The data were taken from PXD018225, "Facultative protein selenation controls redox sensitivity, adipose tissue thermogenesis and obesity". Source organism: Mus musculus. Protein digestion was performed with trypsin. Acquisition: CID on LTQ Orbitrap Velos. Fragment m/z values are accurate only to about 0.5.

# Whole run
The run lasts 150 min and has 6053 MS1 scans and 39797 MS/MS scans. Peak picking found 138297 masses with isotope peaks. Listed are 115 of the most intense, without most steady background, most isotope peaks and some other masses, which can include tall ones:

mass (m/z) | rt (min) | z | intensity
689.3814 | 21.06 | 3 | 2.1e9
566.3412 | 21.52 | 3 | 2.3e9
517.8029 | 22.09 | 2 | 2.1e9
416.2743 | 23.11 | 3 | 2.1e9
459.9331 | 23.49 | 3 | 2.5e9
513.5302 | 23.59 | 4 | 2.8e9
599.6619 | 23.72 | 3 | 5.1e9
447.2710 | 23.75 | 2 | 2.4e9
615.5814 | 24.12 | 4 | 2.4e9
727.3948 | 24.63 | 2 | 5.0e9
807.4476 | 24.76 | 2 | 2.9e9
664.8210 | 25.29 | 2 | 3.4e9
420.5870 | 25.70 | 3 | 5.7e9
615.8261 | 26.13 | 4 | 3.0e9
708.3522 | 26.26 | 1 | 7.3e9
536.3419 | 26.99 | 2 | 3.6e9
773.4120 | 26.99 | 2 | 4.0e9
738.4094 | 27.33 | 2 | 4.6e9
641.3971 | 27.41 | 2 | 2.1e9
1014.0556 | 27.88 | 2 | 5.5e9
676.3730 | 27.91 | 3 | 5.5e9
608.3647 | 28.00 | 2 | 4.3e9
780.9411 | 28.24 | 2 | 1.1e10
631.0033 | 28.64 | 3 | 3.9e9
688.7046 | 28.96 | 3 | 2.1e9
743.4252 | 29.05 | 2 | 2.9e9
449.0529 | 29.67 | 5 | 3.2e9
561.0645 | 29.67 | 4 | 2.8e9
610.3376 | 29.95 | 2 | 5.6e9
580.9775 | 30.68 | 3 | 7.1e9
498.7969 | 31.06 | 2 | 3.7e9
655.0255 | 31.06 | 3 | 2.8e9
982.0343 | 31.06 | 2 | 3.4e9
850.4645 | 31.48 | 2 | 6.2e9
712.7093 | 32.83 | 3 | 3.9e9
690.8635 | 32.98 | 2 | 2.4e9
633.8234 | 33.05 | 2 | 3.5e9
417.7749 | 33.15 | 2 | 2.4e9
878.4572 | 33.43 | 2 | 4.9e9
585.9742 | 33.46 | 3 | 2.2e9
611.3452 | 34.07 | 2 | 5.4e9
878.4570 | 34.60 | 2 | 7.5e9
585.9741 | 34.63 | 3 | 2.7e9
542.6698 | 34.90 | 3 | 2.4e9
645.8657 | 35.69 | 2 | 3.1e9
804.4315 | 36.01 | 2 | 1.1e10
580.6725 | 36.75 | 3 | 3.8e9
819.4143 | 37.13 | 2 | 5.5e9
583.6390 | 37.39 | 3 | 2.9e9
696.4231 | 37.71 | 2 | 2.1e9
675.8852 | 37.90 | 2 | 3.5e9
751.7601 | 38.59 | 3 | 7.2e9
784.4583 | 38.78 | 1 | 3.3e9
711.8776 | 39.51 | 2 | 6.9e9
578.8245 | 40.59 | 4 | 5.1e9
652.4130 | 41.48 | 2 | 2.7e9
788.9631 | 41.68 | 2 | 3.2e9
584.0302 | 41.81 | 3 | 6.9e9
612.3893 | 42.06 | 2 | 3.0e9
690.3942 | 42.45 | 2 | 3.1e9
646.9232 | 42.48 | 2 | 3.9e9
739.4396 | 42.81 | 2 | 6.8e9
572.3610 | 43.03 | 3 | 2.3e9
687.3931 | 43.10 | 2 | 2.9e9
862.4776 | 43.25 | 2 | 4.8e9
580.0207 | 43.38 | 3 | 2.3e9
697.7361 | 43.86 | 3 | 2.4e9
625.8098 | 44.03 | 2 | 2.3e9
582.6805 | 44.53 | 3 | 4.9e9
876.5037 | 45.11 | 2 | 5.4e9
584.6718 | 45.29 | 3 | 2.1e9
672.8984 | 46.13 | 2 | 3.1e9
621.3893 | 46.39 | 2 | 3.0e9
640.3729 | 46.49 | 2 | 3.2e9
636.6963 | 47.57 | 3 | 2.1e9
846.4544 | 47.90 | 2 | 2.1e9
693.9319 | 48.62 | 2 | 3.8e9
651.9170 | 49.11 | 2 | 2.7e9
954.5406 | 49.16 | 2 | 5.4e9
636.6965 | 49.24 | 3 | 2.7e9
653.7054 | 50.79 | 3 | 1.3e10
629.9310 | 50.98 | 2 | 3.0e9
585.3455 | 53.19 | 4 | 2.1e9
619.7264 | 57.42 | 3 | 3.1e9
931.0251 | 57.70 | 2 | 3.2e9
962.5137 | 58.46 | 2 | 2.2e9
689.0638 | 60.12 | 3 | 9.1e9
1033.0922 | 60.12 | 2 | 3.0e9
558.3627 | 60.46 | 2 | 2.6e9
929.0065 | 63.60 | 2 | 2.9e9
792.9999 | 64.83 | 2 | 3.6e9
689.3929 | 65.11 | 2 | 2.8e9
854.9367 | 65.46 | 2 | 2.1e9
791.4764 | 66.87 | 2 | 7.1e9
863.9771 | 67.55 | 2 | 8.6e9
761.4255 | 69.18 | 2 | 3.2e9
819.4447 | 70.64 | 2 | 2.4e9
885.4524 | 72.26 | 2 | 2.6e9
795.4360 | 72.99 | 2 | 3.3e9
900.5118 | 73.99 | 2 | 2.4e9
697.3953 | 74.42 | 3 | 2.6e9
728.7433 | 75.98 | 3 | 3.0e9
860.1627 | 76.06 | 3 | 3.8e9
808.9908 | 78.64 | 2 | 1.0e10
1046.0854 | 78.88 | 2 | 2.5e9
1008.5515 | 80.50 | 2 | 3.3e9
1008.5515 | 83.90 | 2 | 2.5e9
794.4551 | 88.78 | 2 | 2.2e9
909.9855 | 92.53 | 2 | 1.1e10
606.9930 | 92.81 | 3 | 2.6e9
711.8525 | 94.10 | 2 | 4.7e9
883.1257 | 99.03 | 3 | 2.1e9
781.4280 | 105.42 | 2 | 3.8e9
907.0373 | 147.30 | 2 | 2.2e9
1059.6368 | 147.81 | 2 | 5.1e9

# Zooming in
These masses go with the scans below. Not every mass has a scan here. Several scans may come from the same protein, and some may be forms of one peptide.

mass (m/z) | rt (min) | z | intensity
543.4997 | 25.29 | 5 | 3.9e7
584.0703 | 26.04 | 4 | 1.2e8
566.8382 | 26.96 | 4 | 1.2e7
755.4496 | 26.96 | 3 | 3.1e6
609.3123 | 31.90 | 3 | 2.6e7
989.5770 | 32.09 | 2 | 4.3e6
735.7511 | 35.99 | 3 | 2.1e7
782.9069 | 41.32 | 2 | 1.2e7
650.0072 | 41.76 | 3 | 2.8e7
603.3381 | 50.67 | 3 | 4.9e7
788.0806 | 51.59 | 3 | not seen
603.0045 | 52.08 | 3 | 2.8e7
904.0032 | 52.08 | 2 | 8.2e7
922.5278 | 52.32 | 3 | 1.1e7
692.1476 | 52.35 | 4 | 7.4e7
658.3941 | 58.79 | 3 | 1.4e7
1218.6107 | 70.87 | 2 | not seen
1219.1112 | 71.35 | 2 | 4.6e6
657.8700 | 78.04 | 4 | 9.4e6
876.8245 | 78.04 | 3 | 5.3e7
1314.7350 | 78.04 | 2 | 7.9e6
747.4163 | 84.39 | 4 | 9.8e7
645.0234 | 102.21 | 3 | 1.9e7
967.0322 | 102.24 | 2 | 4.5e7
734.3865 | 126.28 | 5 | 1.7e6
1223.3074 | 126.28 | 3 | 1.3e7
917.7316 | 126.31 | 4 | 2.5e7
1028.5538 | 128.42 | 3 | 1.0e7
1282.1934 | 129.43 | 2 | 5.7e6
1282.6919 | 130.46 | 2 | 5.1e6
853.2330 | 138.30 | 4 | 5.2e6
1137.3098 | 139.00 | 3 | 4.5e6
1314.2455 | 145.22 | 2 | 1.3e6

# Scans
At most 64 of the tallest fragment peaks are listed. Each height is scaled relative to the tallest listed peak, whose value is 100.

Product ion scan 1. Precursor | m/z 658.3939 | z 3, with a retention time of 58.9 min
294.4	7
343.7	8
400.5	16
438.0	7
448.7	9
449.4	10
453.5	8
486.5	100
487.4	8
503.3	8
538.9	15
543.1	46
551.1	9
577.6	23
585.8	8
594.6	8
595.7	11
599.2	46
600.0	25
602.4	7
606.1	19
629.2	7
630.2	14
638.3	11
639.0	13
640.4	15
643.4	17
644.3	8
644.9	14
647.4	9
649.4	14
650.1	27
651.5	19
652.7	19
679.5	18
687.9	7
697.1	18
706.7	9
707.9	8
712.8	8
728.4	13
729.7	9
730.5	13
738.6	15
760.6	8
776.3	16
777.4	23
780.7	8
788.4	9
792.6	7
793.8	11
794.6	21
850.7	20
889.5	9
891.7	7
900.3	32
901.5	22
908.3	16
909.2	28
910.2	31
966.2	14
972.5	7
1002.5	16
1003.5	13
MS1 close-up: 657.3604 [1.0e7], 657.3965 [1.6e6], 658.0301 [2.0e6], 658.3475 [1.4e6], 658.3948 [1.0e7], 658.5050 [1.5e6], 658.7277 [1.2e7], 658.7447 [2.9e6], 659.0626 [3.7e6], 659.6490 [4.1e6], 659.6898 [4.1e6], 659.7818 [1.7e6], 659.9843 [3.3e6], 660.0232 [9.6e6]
Best match: [TMT6plex]-K[TMT6plex]VLGDLIFNQPDR
Estimated confidence: 0.99
From: Dephospho-CoA kinase domain-containing protein (Dcakd, Q8BHC4)
Peak annotations: 629.2 (y5), 776.3 (y6), 889.5 (y7), 1002.5 (y8), 294.4 (b1++), 343.7 (b2++), 400.5 (b3++), 486.5 (b5++), 543.1 (b6++), 599.2 (b7++), 900.3 (b12++), 1003.5 (y8 13C)

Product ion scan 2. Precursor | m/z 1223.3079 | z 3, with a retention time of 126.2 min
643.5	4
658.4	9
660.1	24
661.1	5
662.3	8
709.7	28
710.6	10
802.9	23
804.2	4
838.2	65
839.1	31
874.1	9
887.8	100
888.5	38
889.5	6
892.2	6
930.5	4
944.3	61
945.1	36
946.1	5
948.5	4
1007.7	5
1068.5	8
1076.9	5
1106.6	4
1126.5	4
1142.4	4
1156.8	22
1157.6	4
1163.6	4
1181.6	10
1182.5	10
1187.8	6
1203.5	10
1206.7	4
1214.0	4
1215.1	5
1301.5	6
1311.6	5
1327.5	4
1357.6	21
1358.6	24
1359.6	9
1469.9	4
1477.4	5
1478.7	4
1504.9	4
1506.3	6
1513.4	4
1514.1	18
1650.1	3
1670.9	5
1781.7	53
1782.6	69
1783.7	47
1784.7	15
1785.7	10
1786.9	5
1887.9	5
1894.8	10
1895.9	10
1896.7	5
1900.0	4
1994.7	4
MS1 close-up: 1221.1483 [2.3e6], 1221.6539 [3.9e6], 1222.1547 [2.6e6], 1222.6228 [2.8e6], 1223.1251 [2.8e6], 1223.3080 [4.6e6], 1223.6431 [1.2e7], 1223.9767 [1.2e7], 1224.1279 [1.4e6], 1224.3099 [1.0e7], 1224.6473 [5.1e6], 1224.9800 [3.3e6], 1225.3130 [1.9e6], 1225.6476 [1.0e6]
Best match: [TMT6plex]-VTVEPSPELHVWAVLPC[Nethylmaleimide]VPQTSETAPLEER
Estimated confidence: 0.90
From: Iron-sulfur cluster assembly factor IBA57, mitochondrial (Iba57, Q8CAK1)
Peak annotations: 944.3 (y8), 1357.6 (y12), 1781.7 (y15), 1894.8 (y16), 1126.5 (y19++), 658.4 (b4), 1068.5 (b8), 1181.6 (b9), 660.1 (b10++), 709.7 (b11++), 802.9 (b12++), 838.2 (b13++), 887.8 (b14++), 1106.6 (b17++), 1513.4 (b25++), 1163.6 (b9-H2O), 945.1 (y8 13C), 1182.5 (b9 13C), 1782.6 (y15 13C), 1895.9 (y16 13C)

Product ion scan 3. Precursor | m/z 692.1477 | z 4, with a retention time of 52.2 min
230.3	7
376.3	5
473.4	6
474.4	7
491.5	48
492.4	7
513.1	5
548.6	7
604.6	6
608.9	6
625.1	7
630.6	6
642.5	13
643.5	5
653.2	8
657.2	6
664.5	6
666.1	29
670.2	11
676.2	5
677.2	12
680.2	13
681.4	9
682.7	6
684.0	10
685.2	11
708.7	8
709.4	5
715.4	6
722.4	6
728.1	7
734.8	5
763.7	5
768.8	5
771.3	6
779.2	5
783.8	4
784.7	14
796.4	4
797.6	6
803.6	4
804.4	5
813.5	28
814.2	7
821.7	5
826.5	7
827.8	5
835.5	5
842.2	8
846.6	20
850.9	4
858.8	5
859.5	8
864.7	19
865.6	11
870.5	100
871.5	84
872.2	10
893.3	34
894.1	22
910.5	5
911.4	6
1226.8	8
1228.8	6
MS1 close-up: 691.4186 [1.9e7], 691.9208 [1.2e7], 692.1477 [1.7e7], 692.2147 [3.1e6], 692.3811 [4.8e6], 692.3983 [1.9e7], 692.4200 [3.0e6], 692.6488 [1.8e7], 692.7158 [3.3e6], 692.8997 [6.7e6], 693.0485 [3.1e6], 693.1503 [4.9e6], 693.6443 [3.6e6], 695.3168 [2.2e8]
Best match: [TMT6plex]-VSPEEAIK[TMT6plex]C[Nethylmaleimide]EDK[TMT6plex]FTK[TMT6plex]
Estimated confidence: 0.99
From: Eukaryotic translation initiation factor 2 subunit 1 (Eif2s1, Q6ZWX6)
Peak annotations: 376.3 (y1), 491.5 (y4++), 666.1 (y10+++), 813.5 (y14+++), 642.5 (b4), 842.2 (b6), 835.5 (b10++), 893.3 (b11++), 643.5 (b4 13C)

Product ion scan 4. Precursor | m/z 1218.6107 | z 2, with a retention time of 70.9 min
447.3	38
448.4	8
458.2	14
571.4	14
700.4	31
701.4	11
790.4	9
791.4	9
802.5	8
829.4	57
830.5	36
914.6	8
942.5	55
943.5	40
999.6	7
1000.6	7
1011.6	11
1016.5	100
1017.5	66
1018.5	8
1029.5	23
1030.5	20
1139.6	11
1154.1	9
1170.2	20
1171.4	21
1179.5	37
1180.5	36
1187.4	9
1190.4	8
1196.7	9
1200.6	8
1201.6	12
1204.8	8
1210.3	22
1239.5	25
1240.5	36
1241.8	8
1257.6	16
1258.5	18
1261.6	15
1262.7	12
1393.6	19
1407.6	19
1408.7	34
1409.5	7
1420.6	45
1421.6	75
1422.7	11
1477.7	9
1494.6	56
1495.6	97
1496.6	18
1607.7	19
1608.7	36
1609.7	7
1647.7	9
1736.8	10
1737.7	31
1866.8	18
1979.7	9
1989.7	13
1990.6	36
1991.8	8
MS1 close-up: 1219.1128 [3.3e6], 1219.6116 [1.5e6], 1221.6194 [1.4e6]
Best match: [TMT6plex]-EVLEEISC[Nethylmaleimide]YPENNDAK[TMT6plex]
Estimated confidence: 0.99
From: Peripheral plasma membrane protein CASK (Cask, O70589)
Peak annotations: 447.3 (y2), 790.4 (y5), 1016.5 (y7), 1179.5 (y8), 1407.6 (y9), 1494.6 (y10), 1607.7 (y11), 1736.8 (y12), 458.2 (b2), 571.4 (b3), 700.4 (b4), 829.4 (b5), 942.5 (b6), 1029.5 (b7), 1257.6 (b8), 1420.6 (b9), 1989.7 (b14), 999.6 (y7-NH3), 1477.7 (y10-NH3), 1011.6 (b7-H2O), 1239.5 (b8-H2O), 914.6 (a6), 448.4 (y2 13C), 701.4 (b4 13C), 830.5 (b5 13C), 943.5 (b6 13C), 1017.5 (y7 13C)

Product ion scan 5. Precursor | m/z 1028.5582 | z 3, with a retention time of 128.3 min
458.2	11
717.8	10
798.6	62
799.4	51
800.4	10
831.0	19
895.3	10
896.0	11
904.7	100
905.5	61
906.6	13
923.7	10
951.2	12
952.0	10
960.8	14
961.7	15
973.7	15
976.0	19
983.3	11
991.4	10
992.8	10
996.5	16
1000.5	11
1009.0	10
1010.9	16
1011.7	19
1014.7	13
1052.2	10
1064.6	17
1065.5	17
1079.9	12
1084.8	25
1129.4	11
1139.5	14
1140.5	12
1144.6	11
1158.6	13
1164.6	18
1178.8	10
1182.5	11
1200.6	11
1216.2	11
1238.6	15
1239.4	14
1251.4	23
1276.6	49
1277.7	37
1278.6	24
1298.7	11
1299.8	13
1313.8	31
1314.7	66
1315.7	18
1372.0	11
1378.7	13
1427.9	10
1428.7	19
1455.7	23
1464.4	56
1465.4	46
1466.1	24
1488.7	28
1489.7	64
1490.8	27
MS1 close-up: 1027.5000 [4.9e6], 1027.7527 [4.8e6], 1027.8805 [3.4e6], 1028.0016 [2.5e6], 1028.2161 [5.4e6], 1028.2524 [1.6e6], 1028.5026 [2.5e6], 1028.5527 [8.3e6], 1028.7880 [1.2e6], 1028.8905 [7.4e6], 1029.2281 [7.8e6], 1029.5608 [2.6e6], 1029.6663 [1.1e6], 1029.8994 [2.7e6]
Best match: [TMT6plex]-C[Nethylmaleimide]PVC[Nethylmaleimide]TGVVK[TMT6plex]PDIVFFGEQLPAR
Estimated confidence: 0.90
From: NAD-dependent protein deacetylase sirtuin-3 (Sirt3, Q8R104)
Peak annotations: 1064.6 (y9), 1276.6 (y11), 1488.7 (y13), 923.7 (y14++), 1313.8 (y21++), 458.2 (b1), 983.3 (b5), 1139.5 (b7), 1238.6 (b8), 798.6 (b9++), 904.7 (b11++), 1010.9 (b13++), 1314.7 (b18++), 1455.7 (b21++), 1140.5 (b7 13C), 1277.7 (y11 13C)

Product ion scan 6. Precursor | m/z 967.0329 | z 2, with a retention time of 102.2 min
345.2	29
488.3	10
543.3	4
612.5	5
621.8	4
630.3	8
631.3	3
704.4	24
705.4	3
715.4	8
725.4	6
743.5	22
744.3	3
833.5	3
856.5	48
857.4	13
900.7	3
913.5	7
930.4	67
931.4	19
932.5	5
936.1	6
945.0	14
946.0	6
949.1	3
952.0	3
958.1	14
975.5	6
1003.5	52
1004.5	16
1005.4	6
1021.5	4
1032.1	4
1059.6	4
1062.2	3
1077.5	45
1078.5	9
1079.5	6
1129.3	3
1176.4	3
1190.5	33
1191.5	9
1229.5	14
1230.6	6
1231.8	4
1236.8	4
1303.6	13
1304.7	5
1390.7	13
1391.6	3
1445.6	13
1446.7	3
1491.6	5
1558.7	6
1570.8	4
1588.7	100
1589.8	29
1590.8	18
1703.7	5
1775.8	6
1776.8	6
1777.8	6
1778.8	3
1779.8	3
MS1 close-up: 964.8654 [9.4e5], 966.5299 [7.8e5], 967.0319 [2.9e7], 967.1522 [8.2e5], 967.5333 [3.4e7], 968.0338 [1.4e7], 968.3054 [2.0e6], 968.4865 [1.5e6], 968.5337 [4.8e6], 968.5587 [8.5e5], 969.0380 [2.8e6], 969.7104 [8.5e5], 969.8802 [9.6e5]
Best match: [TMT6plex]-DPTSLLFPESELSIR
Estimated confidence: 0.99
From: Zinc transporter ZIP11 (Slc39a11, Q8BWY7)
Peak annotations: 488.3 (y4), 704.4 (y6), 833.5 (y7), 930.4 (y8), 1077.5 (y9), 1190.5 (y10), 1303.6 (y11), 1390.7 (y12), 1491.6 (y13), 1588.7 (y14), 345.2 (b1), 543.3 (b3), 630.3 (b4), 743.5 (b5), 856.5 (b6), 1003.5 (b7), 1229.5 (b9), 1445.6 (b11), 1558.7 (b12), 913.5 (y8-NH3), 1059.6 (y9-H2O), 1570.8 (y14-H2O), 612.5 (b4-H2O), 725.4 (b5-H2O), 715.4 (a5), 975.5 (a7), 958.1 (precursor-H2O++), 631.3 (b4 13C), 705.4 (y6 13C), 744.3 (b5 13C), 857.4 (b6 13C), 931.4 (y8 13C), 1004.5 (b7 13C), 1078.5 (y9 13C), 1191.5 (y10 13C), 1230.6 (b9 13C), 1304.7 (y11 13C), 1391.6 (y12 13C), 1446.7 (b11 13C), 1589.8 (y14 13C)

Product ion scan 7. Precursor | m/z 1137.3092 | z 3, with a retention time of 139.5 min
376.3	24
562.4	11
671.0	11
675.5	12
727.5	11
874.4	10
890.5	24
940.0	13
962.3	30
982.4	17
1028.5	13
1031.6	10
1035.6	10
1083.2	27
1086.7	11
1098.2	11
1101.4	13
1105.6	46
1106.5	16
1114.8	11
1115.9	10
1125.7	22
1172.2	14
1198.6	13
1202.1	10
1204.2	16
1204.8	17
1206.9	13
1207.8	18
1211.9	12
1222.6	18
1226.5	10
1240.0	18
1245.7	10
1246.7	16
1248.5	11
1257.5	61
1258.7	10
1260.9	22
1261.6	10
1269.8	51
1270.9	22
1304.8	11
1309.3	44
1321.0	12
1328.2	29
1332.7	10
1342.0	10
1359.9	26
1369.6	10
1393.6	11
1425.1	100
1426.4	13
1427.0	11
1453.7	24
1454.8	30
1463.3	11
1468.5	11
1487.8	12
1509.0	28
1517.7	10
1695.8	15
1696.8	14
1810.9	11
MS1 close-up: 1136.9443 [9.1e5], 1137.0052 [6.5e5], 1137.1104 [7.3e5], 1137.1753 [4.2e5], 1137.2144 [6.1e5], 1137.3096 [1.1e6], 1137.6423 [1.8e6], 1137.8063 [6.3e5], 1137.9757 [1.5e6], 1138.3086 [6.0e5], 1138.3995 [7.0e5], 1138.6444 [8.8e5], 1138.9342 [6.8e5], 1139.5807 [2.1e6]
Best match: [TMT6plex]-SIPDTVGELQAIELNLNQNQISQLSVK[TMT6plex]
Estimated confidence: 0.90
From: Leucine-rich repeat-containing protein 57 (Lrrc57, Q9D1G5)
Peak annotations: 376.3 (y1), 562.4 (y3), 675.5 (y4), 890.5 (y6), 1245.7 (y9), 1487.8 (y11), 1035.6 (y16++), 1028.5 (b8), 1269.8 (b10), 1453.7 (b12), 1695.8 (b14), 962.3 (b16++), 1083.2 (b18++), 1204.2 (b20++), 1260.9 (b21++), 1425.1 (b24++), 1468.5 (b25++), 1517.7 (b26++), 1509.0 (b26-H2O++), 1270.9 (b10 13C), 1696.8 (b14 13C)

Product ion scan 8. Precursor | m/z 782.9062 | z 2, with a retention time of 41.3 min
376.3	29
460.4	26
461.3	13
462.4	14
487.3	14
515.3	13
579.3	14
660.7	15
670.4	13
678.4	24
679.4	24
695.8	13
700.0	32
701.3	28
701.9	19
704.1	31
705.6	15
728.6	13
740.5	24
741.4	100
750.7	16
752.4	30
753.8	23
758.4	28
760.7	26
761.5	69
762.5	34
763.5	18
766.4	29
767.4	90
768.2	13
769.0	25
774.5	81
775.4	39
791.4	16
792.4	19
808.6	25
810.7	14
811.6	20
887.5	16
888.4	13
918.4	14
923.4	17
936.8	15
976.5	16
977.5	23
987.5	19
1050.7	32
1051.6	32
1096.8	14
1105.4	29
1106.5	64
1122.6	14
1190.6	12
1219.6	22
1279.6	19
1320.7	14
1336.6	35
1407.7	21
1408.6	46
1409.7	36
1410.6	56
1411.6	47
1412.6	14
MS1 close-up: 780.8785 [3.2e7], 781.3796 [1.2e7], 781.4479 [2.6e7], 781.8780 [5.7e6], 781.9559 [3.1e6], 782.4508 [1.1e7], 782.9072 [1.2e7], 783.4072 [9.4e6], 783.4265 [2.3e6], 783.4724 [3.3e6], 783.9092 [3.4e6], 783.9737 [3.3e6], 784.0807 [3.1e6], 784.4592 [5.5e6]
Best match: [TMT6plex]-GC[Nethylmaleimide]YIGQELTAR
Estimated confidence: 0.90
From: Iron-sulfur cluster assembly factor IBA57, mitochondrial (Iba57, Q8CAK1)
Peak annotations: 460.4 (y4), 774.5 (y7), 887.5 (y8), 1050.7 (y9), 515.3 (b2), 678.4 (b3), 791.4 (b4), 976.5 (b6), 1105.4 (b7), 487.3 (a2), 775.4 (y7 13C)

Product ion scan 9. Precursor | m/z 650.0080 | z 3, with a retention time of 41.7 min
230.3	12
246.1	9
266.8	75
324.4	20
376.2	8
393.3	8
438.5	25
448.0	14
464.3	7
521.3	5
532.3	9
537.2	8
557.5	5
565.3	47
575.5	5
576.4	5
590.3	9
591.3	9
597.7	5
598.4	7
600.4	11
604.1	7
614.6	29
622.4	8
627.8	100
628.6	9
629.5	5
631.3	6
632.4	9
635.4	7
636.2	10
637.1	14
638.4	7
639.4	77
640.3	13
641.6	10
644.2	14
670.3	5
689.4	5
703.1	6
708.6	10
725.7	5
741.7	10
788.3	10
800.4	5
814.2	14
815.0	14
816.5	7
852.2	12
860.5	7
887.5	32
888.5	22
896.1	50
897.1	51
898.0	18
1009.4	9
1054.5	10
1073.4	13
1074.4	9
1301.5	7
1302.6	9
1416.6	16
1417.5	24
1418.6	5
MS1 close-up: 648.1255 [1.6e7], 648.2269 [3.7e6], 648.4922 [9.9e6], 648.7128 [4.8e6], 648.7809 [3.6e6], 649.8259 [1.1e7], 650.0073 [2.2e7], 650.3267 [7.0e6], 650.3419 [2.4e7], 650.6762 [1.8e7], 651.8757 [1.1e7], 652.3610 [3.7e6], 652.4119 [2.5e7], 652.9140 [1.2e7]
Best match: [TMT6plex]-SC[Nethylmaleimide]WGVGELDDK[TMT6plex]R
Estimated confidence: 0.40
From: Serine/threonine-protein kinase N2 (Pkn2, Q8BWW9), if the peptide is right
Peak annotations: 532.3 (y2), 266.8 (y2++), 324.4 (y3++), 438.5 (y5++), 816.5 (y11++), 788.3 (b4), 1073.4 (b7), 537.2 (b7++), 1301.5 (b9), 1416.6 (b10), 708.6 (b10++), 600.4 (y9-H2O++), 887.5 (b11++ or b5), 644.2 (precursor-H2O+++), 1074.4 (b7 13C)

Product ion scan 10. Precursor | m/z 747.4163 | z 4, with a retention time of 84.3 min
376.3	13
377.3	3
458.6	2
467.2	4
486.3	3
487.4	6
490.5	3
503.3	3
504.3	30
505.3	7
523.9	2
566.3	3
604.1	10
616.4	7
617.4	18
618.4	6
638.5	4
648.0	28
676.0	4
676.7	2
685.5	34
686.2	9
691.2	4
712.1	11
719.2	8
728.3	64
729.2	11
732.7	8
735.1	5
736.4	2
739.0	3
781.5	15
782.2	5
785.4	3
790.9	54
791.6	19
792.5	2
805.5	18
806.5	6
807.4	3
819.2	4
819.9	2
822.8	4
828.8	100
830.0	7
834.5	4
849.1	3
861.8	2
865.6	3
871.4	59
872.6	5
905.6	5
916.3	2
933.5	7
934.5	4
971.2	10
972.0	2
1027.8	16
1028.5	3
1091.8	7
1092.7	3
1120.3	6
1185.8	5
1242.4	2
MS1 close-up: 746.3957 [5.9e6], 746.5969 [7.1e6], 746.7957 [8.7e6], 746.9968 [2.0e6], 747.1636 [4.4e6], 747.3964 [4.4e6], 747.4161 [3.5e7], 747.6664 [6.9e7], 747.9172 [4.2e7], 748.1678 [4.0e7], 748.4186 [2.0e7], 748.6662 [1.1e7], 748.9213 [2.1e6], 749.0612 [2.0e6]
Best match: [TMT6plex]-EMLAHGGGK[TMT6plex]EPMLMIQGMLQK[TMT6plex]
Estimated confidence: 0.99
From: Mitochondrial intermediate peptidase (Mipep, A6H611)
Peak annotations: 376.3 (y1), 504.3 (y2), 617.4 (y3), 805.5 (y5), 933.5 (y6), 467.2 (y6++), 735.1 (b10++), 849.1 (b12++), 905.6 (b13++), 604.1 (b13+++), 971.2 (b14++), 648.0 (b14+++), 1027.8 (b15++), 685.5 (b15+++), 728.3 (b16+++), 790.9 (b18+++), 828.8 (b19+++), 871.4 (b20+++), 486.3 (y2-H2O), 377.3 (y1 13C), 505.3 (y2 13C), 618.4 (y3 13C), 806.5 (y5 13C), 934.5 (y6 13C)

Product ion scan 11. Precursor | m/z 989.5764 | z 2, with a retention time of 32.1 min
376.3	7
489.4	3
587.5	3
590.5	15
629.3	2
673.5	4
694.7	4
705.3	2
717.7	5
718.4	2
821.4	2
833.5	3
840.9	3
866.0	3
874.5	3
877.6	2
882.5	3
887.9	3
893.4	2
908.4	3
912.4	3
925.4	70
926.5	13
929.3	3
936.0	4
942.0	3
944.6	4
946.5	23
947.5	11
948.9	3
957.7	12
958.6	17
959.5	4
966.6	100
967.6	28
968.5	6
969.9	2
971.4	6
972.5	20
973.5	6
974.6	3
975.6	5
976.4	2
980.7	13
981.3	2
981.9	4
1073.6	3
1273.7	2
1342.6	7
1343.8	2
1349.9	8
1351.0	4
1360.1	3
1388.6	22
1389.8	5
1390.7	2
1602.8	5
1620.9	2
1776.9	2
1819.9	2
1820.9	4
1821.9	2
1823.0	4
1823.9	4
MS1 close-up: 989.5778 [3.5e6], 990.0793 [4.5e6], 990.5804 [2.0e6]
Best match: unidentified

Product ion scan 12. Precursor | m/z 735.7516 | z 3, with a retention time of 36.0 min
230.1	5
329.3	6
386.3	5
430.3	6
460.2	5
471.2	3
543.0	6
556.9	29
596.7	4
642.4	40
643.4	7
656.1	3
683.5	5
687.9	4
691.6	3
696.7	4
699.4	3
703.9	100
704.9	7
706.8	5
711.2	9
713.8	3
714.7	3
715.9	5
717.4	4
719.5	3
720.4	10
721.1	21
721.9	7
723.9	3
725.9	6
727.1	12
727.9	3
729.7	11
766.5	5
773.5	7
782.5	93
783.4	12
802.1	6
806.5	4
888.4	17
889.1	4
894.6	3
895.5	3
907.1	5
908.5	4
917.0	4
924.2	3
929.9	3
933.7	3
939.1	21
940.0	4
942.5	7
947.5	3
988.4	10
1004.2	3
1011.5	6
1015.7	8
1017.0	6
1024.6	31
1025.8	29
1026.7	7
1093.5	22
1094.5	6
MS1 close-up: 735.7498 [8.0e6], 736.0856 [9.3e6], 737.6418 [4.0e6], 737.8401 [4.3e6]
Best match: [TMT6plex]-VTPDLK[TMT6plex]PTETANSAFR
Estimated confidence: 0.99
From: Nuclear factor related to kappa-B-binding protein (Nfrkb, Q6PIJ4)
Peak annotations: 766.5 (y7), 1093.5 (y10), 725.9 (y11++), 782.5 (y12++), 888.4 (y14++), 939.1 (y15++), 329.3 (b1), 430.3 (b2), 642.4 (b4), 556.9 (b6++), 656.1 (b8++), 720.4 (b9++), 806.5 (b11++), 907.1 (b13++), 942.5 (b14++), 729.7 (precursor-H2O+++), 643.4 (b4 13C), 1094.5 (y10 13C)

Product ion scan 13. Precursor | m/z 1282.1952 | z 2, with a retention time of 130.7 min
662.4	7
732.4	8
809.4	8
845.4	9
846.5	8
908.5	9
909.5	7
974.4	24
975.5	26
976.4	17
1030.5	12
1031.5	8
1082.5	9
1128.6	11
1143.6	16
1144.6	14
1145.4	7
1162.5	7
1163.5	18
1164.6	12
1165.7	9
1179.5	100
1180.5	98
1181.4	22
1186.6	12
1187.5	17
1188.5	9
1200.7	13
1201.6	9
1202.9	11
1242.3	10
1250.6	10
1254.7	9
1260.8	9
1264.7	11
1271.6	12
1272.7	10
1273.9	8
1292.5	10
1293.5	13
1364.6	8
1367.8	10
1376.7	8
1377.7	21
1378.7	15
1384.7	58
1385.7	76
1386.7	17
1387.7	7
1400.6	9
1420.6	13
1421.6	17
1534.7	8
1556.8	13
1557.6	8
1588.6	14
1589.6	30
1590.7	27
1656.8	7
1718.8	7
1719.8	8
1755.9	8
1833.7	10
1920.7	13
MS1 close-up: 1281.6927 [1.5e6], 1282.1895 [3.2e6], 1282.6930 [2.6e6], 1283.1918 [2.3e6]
Best match: [TMT6plex]-TLSLSGNQLGALPPQLC[Nethylmaleimide]C[Nethylmaleimide]LR
Estimated confidence: 0.90
From: Leucine-rich repeat-containing protein 57 (Lrrc57, Q9D1G5)
Peak annotations: 1082.5 (y7), 1179.5 (y8), 1292.5 (y9), 1420.6 (y11), 1030.5 (b8), 1143.6 (b9), 1200.7 (b10), 1271.6 (b11), 1384.7 (b12), 1162.5 (y8-NH3), 1254.7 (b11-NH3), 1031.5 (b8 13C), 1144.6 (b9 13C), 1201.6 (b10 13C), 1272.7 (b11 13C)

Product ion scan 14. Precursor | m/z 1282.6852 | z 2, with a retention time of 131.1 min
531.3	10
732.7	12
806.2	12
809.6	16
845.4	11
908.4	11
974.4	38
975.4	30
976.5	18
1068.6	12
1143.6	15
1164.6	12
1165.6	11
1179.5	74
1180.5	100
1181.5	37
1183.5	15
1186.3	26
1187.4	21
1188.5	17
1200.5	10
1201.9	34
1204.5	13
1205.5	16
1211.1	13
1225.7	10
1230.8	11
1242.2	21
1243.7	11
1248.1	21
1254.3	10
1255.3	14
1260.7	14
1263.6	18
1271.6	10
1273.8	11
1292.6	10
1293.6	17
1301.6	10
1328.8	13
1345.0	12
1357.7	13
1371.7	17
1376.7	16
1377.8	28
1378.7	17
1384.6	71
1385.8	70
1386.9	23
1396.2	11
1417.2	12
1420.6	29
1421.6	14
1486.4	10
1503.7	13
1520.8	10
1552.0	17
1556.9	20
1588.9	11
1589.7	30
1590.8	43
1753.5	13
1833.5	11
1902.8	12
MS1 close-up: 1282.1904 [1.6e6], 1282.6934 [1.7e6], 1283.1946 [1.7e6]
Best match: [TMT6plex]-TLSLSGNQLGALPPQLC[Nethylmaleimide]C[Nethylmaleimide]LR as its M+1 isotope
Estimated confidence: 0.35
Other contenders: [TMT6plex]-TLSLSGNQLGALPPQ[Deamidated]LC[Nethylmaleimide]C[Nethylmaleimide]LR (0.05)
From: Leucine-rich repeat-containing protein 57 (Lrrc57, Q9D1G5), if the peptide is right
Peak annotations for the first candidate: 1179.5 (y8), 1292.6 (y9), 1420.6 (y11), 531.3 (b3), 1143.6 (b9), 1200.5 (b10), 1271.6 (b11), 1384.6 (b12), 1902.8 (y16-NH3), 1183.5 (b10-NH3), 1385.8 (b12 13C), 1421.6 (y11 13C)

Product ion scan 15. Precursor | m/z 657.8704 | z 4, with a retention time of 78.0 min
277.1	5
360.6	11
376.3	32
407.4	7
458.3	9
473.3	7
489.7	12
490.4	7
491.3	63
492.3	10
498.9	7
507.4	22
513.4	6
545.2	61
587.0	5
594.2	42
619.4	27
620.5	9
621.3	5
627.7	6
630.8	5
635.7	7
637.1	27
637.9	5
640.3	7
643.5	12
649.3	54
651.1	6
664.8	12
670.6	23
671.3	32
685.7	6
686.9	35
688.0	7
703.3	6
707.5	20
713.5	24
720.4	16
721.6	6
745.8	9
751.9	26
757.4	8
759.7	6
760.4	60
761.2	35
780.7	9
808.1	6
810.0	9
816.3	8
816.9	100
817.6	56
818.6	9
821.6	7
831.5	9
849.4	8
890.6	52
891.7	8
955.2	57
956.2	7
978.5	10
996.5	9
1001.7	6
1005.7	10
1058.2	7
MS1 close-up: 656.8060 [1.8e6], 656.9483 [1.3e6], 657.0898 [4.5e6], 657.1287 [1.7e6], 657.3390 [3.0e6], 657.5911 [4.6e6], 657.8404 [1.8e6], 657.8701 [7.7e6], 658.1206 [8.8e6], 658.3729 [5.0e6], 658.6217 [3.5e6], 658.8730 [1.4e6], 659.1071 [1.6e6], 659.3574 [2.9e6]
Best match: [TMT6plex]-EK[TMT6plex]AANSLEAFIFETQDK[TMT6plex]
Estimated confidence: 0.99
From: Hypoxia up-regulated protein 1 (Hyou1, Q9JKR6)
Peak annotations: 376.3 (y1), 491.3 (y2), 619.4 (y3), 720.4 (y4), 849.4 (y5), 996.5 (y6), 498.9 (y6++), 664.8 (y9++), 587.0 (b7++), 686.9 (b9++), 760.4 (b10++), 816.9 (b11++), 890.6 (b12++), 955.2 (b13++), 1005.7 (b14++), 473.3 (y2-H2O), 703.3 (y4-NH3), 831.5 (y5-H2O), 978.5 (y6-H2O), 808.1 (b11-H2O++), 492.3 (y2 13C), 620.5 (y3 13C)

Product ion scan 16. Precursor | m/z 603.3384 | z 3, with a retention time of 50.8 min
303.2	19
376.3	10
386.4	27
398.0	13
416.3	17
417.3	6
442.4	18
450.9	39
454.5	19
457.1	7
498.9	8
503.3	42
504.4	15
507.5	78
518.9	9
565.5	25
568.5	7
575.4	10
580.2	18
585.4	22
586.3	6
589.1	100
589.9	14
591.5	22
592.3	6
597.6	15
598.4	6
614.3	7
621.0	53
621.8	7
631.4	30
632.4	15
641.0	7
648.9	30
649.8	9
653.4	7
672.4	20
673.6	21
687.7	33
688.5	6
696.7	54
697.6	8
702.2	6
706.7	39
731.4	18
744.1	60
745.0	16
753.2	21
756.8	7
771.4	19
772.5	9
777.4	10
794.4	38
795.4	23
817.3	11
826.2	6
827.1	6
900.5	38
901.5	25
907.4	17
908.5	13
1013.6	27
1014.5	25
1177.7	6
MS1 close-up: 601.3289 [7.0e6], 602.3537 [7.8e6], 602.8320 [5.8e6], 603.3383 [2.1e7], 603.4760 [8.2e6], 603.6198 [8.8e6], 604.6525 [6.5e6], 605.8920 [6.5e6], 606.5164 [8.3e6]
Best match: [TMT6plex]-LNTNVELYQSLQR as its M+1 isotope
Estimated confidence: 0.98
From: Mitochondrial intermediate peptidase (Mipep, A6H611)
Peak annotations: 303.2 (y2), 416.3 (y3), 503.3 (y4), 631.4 (y5), 794.4 (y6), 398.0 (y6++), 907.4 (y7), 454.5 (y7++), 518.9 (y8++), 568.5 (y9++), 672.4 (b4), 771.4 (b5), 386.4 (b5++), 900.5 (b6), 450.9 (b6++), 1013.6 (b7), 507.5 (b7++), 589.1 (b8++), 696.7 (b10++), 753.2 (b11++), 614.3 (y5-NH3), 777.4 (y6-NH3), 744.1 (b11-H2O++), 417.3 (y3 13C), 504.4 (y4 13C), 632.4 (y5 13C), 772.5 (b5 13C), 795.4 (y6 13C), 901.5 (b6 13C)

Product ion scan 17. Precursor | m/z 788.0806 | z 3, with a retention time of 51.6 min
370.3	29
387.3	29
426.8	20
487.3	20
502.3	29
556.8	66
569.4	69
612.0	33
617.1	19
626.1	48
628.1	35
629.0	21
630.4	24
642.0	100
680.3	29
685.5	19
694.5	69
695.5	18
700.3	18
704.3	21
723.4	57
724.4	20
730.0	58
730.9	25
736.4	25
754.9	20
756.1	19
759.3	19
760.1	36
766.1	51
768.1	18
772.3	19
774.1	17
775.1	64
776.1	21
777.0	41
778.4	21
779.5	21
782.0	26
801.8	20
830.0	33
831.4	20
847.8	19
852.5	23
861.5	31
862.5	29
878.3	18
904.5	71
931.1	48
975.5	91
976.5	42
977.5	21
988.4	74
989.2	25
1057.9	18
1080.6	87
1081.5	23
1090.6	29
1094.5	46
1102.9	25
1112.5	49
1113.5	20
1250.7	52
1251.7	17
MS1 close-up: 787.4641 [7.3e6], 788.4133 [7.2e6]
Best match: [TMT6plex]-DGSHLIIDGLHAEASDDLVR
Estimated confidence: 0.99
From: Mitochondrial intermediate peptidase (Mipep, A6H611)
Peak annotations: 387.3 (y3), 502.3 (y4), 704.3 (y6), 904.5 (y8), 975.5 (y9), 1112.5 (y10), 556.8 (y10++), 642.0 (y12++), 756.1 (y14++), 852.5 (b6), 426.8 (b6++), 1080.6 (b8), 569.4 (b9++), 1250.7 (b10), 626.1 (b10++), 694.5 (b11++), 730.0 (b12++), 830.0 (b14++), 931.1 (b16++), 988.4 (b17++), 1094.5 (b19++), 685.5 (b11-H2O++), 370.3 (b5++ or y3-NH3), 976.5 (y9 13C), 1081.5 (b8 13C), 1113.5 (y10 13C), 1251.7 (b10 13C)

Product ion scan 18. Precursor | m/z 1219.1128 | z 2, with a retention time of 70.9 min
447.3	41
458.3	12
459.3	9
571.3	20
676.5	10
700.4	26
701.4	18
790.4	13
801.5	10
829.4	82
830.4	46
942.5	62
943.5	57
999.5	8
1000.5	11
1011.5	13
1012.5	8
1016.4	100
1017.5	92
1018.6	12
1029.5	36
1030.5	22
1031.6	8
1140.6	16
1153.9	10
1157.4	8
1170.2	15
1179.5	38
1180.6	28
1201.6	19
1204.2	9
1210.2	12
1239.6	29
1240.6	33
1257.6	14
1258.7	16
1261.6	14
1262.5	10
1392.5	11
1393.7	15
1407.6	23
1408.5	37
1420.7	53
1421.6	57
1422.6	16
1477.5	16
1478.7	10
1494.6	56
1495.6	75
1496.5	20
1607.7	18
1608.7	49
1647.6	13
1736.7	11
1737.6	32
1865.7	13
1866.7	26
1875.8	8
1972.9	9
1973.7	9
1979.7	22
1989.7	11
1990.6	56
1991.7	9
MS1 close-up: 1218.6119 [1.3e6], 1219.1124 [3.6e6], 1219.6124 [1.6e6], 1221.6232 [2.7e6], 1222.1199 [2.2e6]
Best match: [TMT6plex]-EVLEEISC[Nethylmaleimide]YPENNDAK[TMT6plex] as its M+1 isotope
Estimated confidence: 0.98
From: Peripheral plasma membrane protein CASK (Cask, O70589)
Peak annotations: 447.3 (y2), 676.5 (y4), 790.4 (y5), 1016.4 (y7), 1179.5 (y8), 1407.6 (y9), 1494.6 (y10), 1607.7 (y11), 1736.7 (y12), 1865.7 (y13), 458.3 (b2), 571.3 (b3), 700.4 (b4), 829.4 (b5), 942.5 (b6), 1029.5 (b7), 1257.6 (b8), 1420.7 (b9), 999.5 (y7-NH3), 1477.5 (y10-NH3), 1011.5 (b7-H2O), 1239.6 (b8-H2O), 1972.9 (b14-NH3), 801.5 (a5), 830.4 (b5 13C), 1012.5 (b7-H2O 13C), 1030.5 (b7 13C), 1180.6 (y8 13C), 1421.6 (b9 13C), 1478.7 (y10-NH3 13C), 1973.7 (b14-NH3 13C)

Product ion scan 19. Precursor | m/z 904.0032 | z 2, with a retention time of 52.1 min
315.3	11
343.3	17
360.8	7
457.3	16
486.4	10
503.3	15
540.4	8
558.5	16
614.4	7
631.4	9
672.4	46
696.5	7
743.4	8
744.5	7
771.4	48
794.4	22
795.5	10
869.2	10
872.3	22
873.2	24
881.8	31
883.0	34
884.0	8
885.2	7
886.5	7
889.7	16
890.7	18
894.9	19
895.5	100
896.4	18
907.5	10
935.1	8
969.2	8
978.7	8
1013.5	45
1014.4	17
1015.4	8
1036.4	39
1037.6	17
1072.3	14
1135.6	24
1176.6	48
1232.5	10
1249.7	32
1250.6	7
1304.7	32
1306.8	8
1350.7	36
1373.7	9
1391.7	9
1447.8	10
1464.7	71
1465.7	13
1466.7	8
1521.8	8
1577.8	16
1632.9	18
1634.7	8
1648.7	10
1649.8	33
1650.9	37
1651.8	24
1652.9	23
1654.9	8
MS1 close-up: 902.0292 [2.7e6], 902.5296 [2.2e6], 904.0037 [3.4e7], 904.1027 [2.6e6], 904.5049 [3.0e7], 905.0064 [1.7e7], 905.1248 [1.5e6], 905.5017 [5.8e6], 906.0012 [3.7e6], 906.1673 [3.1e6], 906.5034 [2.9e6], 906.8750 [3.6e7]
Best match: [TMT6plex]-LNTNVELYQSLQR
Estimated confidence: 0.99
From: Mitochondrial intermediate peptidase (Mipep, A6H611)
Peak annotations: 503.3 (y4), 631.4 (y5), 794.4 (y6), 907.5 (y7), 1036.4 (y8), 1135.6 (y9), 1249.7 (y10), 1350.7 (y11), 1464.7 (y12), 343.3 (b1), 457.3 (b2), 672.4 (b4), 771.4 (b5), 1013.5 (b7), 1176.6 (b8), 1304.7 (b9), 1391.7 (b10), 1632.9 (b12), 614.4 (y5-NH3), 540.4 (b3-H2O), 1373.7 (b10-H2O), 315.3 (a1), 743.4 (a5), 894.9 (precursor-H2O++), 795.5 (y6 13C), 1014.4 (b7 13C), 1037.6 (y8 13C), 1250.6 (y10 13C), 1465.7 (y12 13C)

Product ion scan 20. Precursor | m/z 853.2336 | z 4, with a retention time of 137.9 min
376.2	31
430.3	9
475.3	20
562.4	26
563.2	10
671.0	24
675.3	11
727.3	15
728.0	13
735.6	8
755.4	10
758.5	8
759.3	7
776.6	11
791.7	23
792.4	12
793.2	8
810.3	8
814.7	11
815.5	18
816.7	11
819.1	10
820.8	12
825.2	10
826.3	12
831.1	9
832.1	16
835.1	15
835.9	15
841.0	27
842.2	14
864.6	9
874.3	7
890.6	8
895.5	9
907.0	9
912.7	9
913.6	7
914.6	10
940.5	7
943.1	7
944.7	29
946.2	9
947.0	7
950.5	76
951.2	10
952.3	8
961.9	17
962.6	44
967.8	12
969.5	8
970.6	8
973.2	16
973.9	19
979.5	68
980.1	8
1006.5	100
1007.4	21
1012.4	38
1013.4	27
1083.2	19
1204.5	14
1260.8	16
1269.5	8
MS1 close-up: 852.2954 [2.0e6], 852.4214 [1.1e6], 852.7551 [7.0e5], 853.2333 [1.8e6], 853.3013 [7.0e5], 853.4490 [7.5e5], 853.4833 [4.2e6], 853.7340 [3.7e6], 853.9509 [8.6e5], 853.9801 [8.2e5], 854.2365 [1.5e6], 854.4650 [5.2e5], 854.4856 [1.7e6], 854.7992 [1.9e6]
Same neutral mass as scan 7, at another charge, but 2 min earlier. Recurring here: scan 7's b10, b16++, b18++, b21++, y1, y3, y4 and y6.
Best match: [TMT6plex]-SIPDTVGELQAIELNLNQNQISQLSVK[TMT6plex]
Estimated confidence: 0.90
From: Leucine-rich repeat-containing protein 57 (Lrrc57, Q9D1G5)
Peak annotations: 376.2 (y1), 475.3 (y2), 562.4 (y3), 675.3 (y4), 890.6 (y6), 914.6 (y14++), 979.5 (y15++), 430.3 (b2), 1269.5 (b10), 961.9 (b16++), 1083.2 (b18++), 1260.8 (b21++)

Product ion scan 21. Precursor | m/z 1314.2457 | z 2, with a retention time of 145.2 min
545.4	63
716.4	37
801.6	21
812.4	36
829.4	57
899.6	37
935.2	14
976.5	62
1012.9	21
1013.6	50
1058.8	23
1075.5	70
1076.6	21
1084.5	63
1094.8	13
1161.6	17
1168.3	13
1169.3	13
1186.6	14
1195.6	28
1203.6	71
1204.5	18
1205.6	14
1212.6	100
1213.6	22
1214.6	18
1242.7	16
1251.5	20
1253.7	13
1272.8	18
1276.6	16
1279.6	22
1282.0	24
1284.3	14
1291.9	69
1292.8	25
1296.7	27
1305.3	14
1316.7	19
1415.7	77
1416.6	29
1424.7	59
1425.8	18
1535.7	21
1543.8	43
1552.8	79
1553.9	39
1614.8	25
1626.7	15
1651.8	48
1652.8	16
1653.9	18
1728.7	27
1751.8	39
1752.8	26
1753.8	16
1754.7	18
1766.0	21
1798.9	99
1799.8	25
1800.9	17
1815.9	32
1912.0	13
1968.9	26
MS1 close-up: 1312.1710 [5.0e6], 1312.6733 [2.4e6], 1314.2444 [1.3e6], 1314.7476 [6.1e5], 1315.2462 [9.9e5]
Best match: [TMT6plex]-SIDNGIFVQLVQANSPASLVGLR
Estimated confidence: 0.99
From: Syntenin-1 (Sdcbp, O08992)
Peak annotations: 812.4 (y8), 899.6 (y9), 1013.6 (y10), 1084.5 (y11), 1212.6 (y12), 1424.7 (y14), 1552.8 (y15), 1651.8 (y16), 1798.9 (y17), 1912.0 (y18), 545.4 (b3), 716.4 (b5), 829.4 (b6), 976.5 (b7), 1075.5 (b8), 1203.6 (b9), 1316.7 (b10), 1415.7 (b11), 1543.8 (b12), 1614.8 (b13), 1728.7 (b14), 1815.9 (b15), 1195.6 (y12-NH3), 1535.7 (y15-NH3), 1186.6 (b9-NH3), 1305.3 (precursor-H2O++), 1076.6 (b8 13C), 1204.5 (b9 13C), 1213.6 (y12 13C), 1416.6 (b11 13C), 1425.8 (y14 13C), 1553.9 (y15 13C), 1652.8 (y16 13C), 1799.8 (y17 13C)

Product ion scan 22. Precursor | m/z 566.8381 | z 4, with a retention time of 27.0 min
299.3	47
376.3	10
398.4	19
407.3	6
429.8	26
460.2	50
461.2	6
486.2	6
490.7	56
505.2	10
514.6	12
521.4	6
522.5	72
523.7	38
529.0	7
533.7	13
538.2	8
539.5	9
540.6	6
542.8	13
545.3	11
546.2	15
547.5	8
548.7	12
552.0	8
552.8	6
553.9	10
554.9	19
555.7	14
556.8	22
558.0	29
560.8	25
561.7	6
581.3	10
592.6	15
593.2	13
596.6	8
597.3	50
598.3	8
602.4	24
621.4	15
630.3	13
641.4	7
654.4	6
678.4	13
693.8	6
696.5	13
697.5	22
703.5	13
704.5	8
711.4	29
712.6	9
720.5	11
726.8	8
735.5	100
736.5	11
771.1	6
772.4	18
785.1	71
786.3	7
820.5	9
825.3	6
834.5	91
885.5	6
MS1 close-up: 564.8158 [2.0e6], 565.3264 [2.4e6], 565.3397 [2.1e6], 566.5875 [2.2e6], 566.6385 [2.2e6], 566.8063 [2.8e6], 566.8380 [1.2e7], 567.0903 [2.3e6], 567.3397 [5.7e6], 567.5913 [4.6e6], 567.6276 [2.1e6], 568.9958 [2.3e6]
Best match: [TMT6plex]-RK[TMT6plex]DVVQLGDVVHGVER
Estimated confidence: 0.99
From: NAD-dependent protein deacetylase sirtuin-3 (Sirt3, Q8R104)
Peak annotations: 460.2 (y4), 597.3 (y5), 299.3 (y5++), 696.5 (y6), 398.4 (y7++), 429.8 (b3++), 529.0 (b5++), 735.5 (b9++), 490.7 (b9+++), 785.1 (b10++), 834.5 (b11++), 461.2 (y4 13C), 598.3 (y5 13C)

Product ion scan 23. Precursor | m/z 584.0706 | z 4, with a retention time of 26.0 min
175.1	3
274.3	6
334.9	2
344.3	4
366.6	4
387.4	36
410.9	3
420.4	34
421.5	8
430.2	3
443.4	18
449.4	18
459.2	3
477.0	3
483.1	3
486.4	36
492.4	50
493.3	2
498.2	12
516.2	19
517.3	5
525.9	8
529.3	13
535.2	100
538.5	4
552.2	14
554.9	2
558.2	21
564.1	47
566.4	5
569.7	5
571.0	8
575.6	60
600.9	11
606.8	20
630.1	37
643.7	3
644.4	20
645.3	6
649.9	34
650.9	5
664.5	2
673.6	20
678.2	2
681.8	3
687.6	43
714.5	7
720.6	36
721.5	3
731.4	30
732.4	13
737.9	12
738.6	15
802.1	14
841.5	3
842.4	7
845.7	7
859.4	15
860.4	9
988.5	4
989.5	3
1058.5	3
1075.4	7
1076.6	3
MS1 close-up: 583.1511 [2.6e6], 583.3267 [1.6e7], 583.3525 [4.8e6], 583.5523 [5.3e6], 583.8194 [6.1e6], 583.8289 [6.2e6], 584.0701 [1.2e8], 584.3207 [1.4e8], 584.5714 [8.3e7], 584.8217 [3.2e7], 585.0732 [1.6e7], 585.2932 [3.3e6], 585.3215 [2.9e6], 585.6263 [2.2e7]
Best match: no peptide assigned

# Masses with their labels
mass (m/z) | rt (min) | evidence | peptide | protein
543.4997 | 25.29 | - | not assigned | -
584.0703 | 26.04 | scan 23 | not assigned | -
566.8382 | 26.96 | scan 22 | [TMT6plex]-RK[TMT6plex]DVVQLGDVVHGVER | Sirt3
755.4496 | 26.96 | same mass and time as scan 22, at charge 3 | [TMT6plex]-RK[TMT6plex]DVVQLGDVVHGVER | Sirt3
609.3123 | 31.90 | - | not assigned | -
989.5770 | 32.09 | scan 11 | not assigned | -
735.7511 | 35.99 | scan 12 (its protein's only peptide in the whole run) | [TMT6plex]-VTPDLK[TMT6plex]PTETANSAFR | Nfrkb (rests on one peptide)
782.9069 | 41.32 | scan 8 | [TMT6plex]-GC[Nethylmaleimide]YIGQELTAR | Iba57
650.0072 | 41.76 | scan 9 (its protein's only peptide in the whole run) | [TMT6plex]-SC[Nethylmaleimide]WGVGELDDK[TMT6plex]R (only a guess) | Pkn2, if the peptide is right (rests on one peptide)
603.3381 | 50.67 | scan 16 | [TMT6plex]-LNTNVELYQSLQR as its M+1 isotope | Mipep
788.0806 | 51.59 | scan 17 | [TMT6plex]-DGSHLIIDGLHAEASDDLVR | Mipep
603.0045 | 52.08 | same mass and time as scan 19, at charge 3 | [TMT6plex]-LNTNVELYQSLQR | Mipep
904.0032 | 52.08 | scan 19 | [TMT6plex]-LNTNVELYQSLQR | Mipep
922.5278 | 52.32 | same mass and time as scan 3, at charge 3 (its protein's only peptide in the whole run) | [TMT6plex]-VSPEEAIK[TMT6plex]C[Nethylmaleimide]EDK[TMT6plex]FTK[TMT6plex] | Eif2s1 (rests on one peptide)
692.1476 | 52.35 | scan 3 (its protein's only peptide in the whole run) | [TMT6plex]-VSPEEAIK[TMT6plex]C[Nethylmaleimide]EDK[TMT6plex]FTK[TMT6plex] | Eif2s1 (rests on one peptide)
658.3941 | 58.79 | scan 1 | [TMT6plex]-K[TMT6plex]VLGDLIFNQPDR | Dcakd
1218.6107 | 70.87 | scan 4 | [TMT6plex]-EVLEEISC[Nethylmaleimide]YPENNDAK[TMT6plex] | Cask
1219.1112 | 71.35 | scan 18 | [TMT6plex]-EVLEEISC[Nethylmaleimide]YPENNDAK[TMT6plex] as its M+1 isotope | Cask
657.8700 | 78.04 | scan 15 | [TMT6plex]-EK[TMT6plex]AANSLEAFIFETQDK[TMT6plex] | Hyou1
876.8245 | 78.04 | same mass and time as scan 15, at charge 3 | [TMT6plex]-EK[TMT6plex]AANSLEAFIFETQDK[TMT6plex] | Hyou1
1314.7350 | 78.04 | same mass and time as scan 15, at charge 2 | [TMT6plex]-EK[TMT6plex]AANSLEAFIFETQDK[TMT6plex] | Hyou1
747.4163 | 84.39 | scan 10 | [TMT6plex]-EMLAHGGGK[TMT6plex]EPMLMIQGMLQK[TMT6plex] | Mipep
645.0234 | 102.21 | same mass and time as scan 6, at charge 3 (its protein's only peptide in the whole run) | [TMT6plex]-DPTSLLFPESELSIR | Slc39a11 (rests on one peptide)
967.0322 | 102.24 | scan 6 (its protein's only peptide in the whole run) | [TMT6plex]-DPTSLLFPESELSIR | Slc39a11 (rests on one peptide)
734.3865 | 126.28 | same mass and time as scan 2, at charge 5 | [TMT6plex]-VTVEPSPELHVWAVLPC[Nethylmaleimide]VPQTSETAPLEER | Iba57
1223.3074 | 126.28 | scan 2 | [TMT6plex]-VTVEPSPELHVWAVLPC[Nethylmaleimide]VPQTSETAPLEER | Iba57
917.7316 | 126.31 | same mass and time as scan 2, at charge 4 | [TMT6plex]-VTVEPSPELHVWAVLPC[Nethylmaleimide]VPQTSETAPLEER | Iba57
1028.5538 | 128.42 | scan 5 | [TMT6plex]-C[Nethylmaleimide]PVC[Nethylmaleimide]TGVVK[TMT6plex]PDIVFFGEQLPAR | Sirt3
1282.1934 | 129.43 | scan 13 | [TMT6plex]-TLSLSGNQLGALPPQLC[Nethylmaleimide]C[Nethylmaleimide]LR | Lrrc57
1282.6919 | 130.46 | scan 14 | [TMT6plex]-TLSLSGNQLGALPPQLC[Nethylmaleimide]C[Nethylmaleimide]LR as its M+1 isotope (only a guess) | Lrrc57, if the peptide is right
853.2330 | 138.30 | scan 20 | [TMT6plex]-SIPDTVGELQAIELNLNQNQISQLSVK[TMT6plex] | Lrrc57
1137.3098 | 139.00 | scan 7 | [TMT6plex]-SIPDTVGELQAIELNLNQNQISQLSVK[TMT6plex] | Lrrc57
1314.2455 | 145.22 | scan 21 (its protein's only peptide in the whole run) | [TMT6plex]-SIDNGIFVQLVQANSPASLVGLR | Sdcbp (rests on one peptide)

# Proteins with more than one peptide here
- Scans 2 and 8: 2 peptides of Iron-sulfur cluster assembly factor IBA57, mitochondrial (Iba57, Q8CAK1). These scans cover residues 150-179 and 259-269 of its 358 residues.
- Scans 5 and 22: 2 peptides of NAD-dependent protein deacetylase sirtuin-3 (Sirt3, Q8R104). These scans cover residues 215-236 and 292-307 of its 334 residues.
- Scans 7, 13 and 20: 2 peptides of Leucine-rich repeat-containing protein 57 (Lrrc57, Q9D1G5). These scans cover residues 112-131 and 145-171 of its 239 residues. Scan 14 may belong here too.
- Scans 10, 16, 17 and 19: 3 peptides of Mitochondrial intermediate peptidase (Mipep, A6H611). These scans cover residues 150-162, 243-262 and 664-684 of its 711 residues.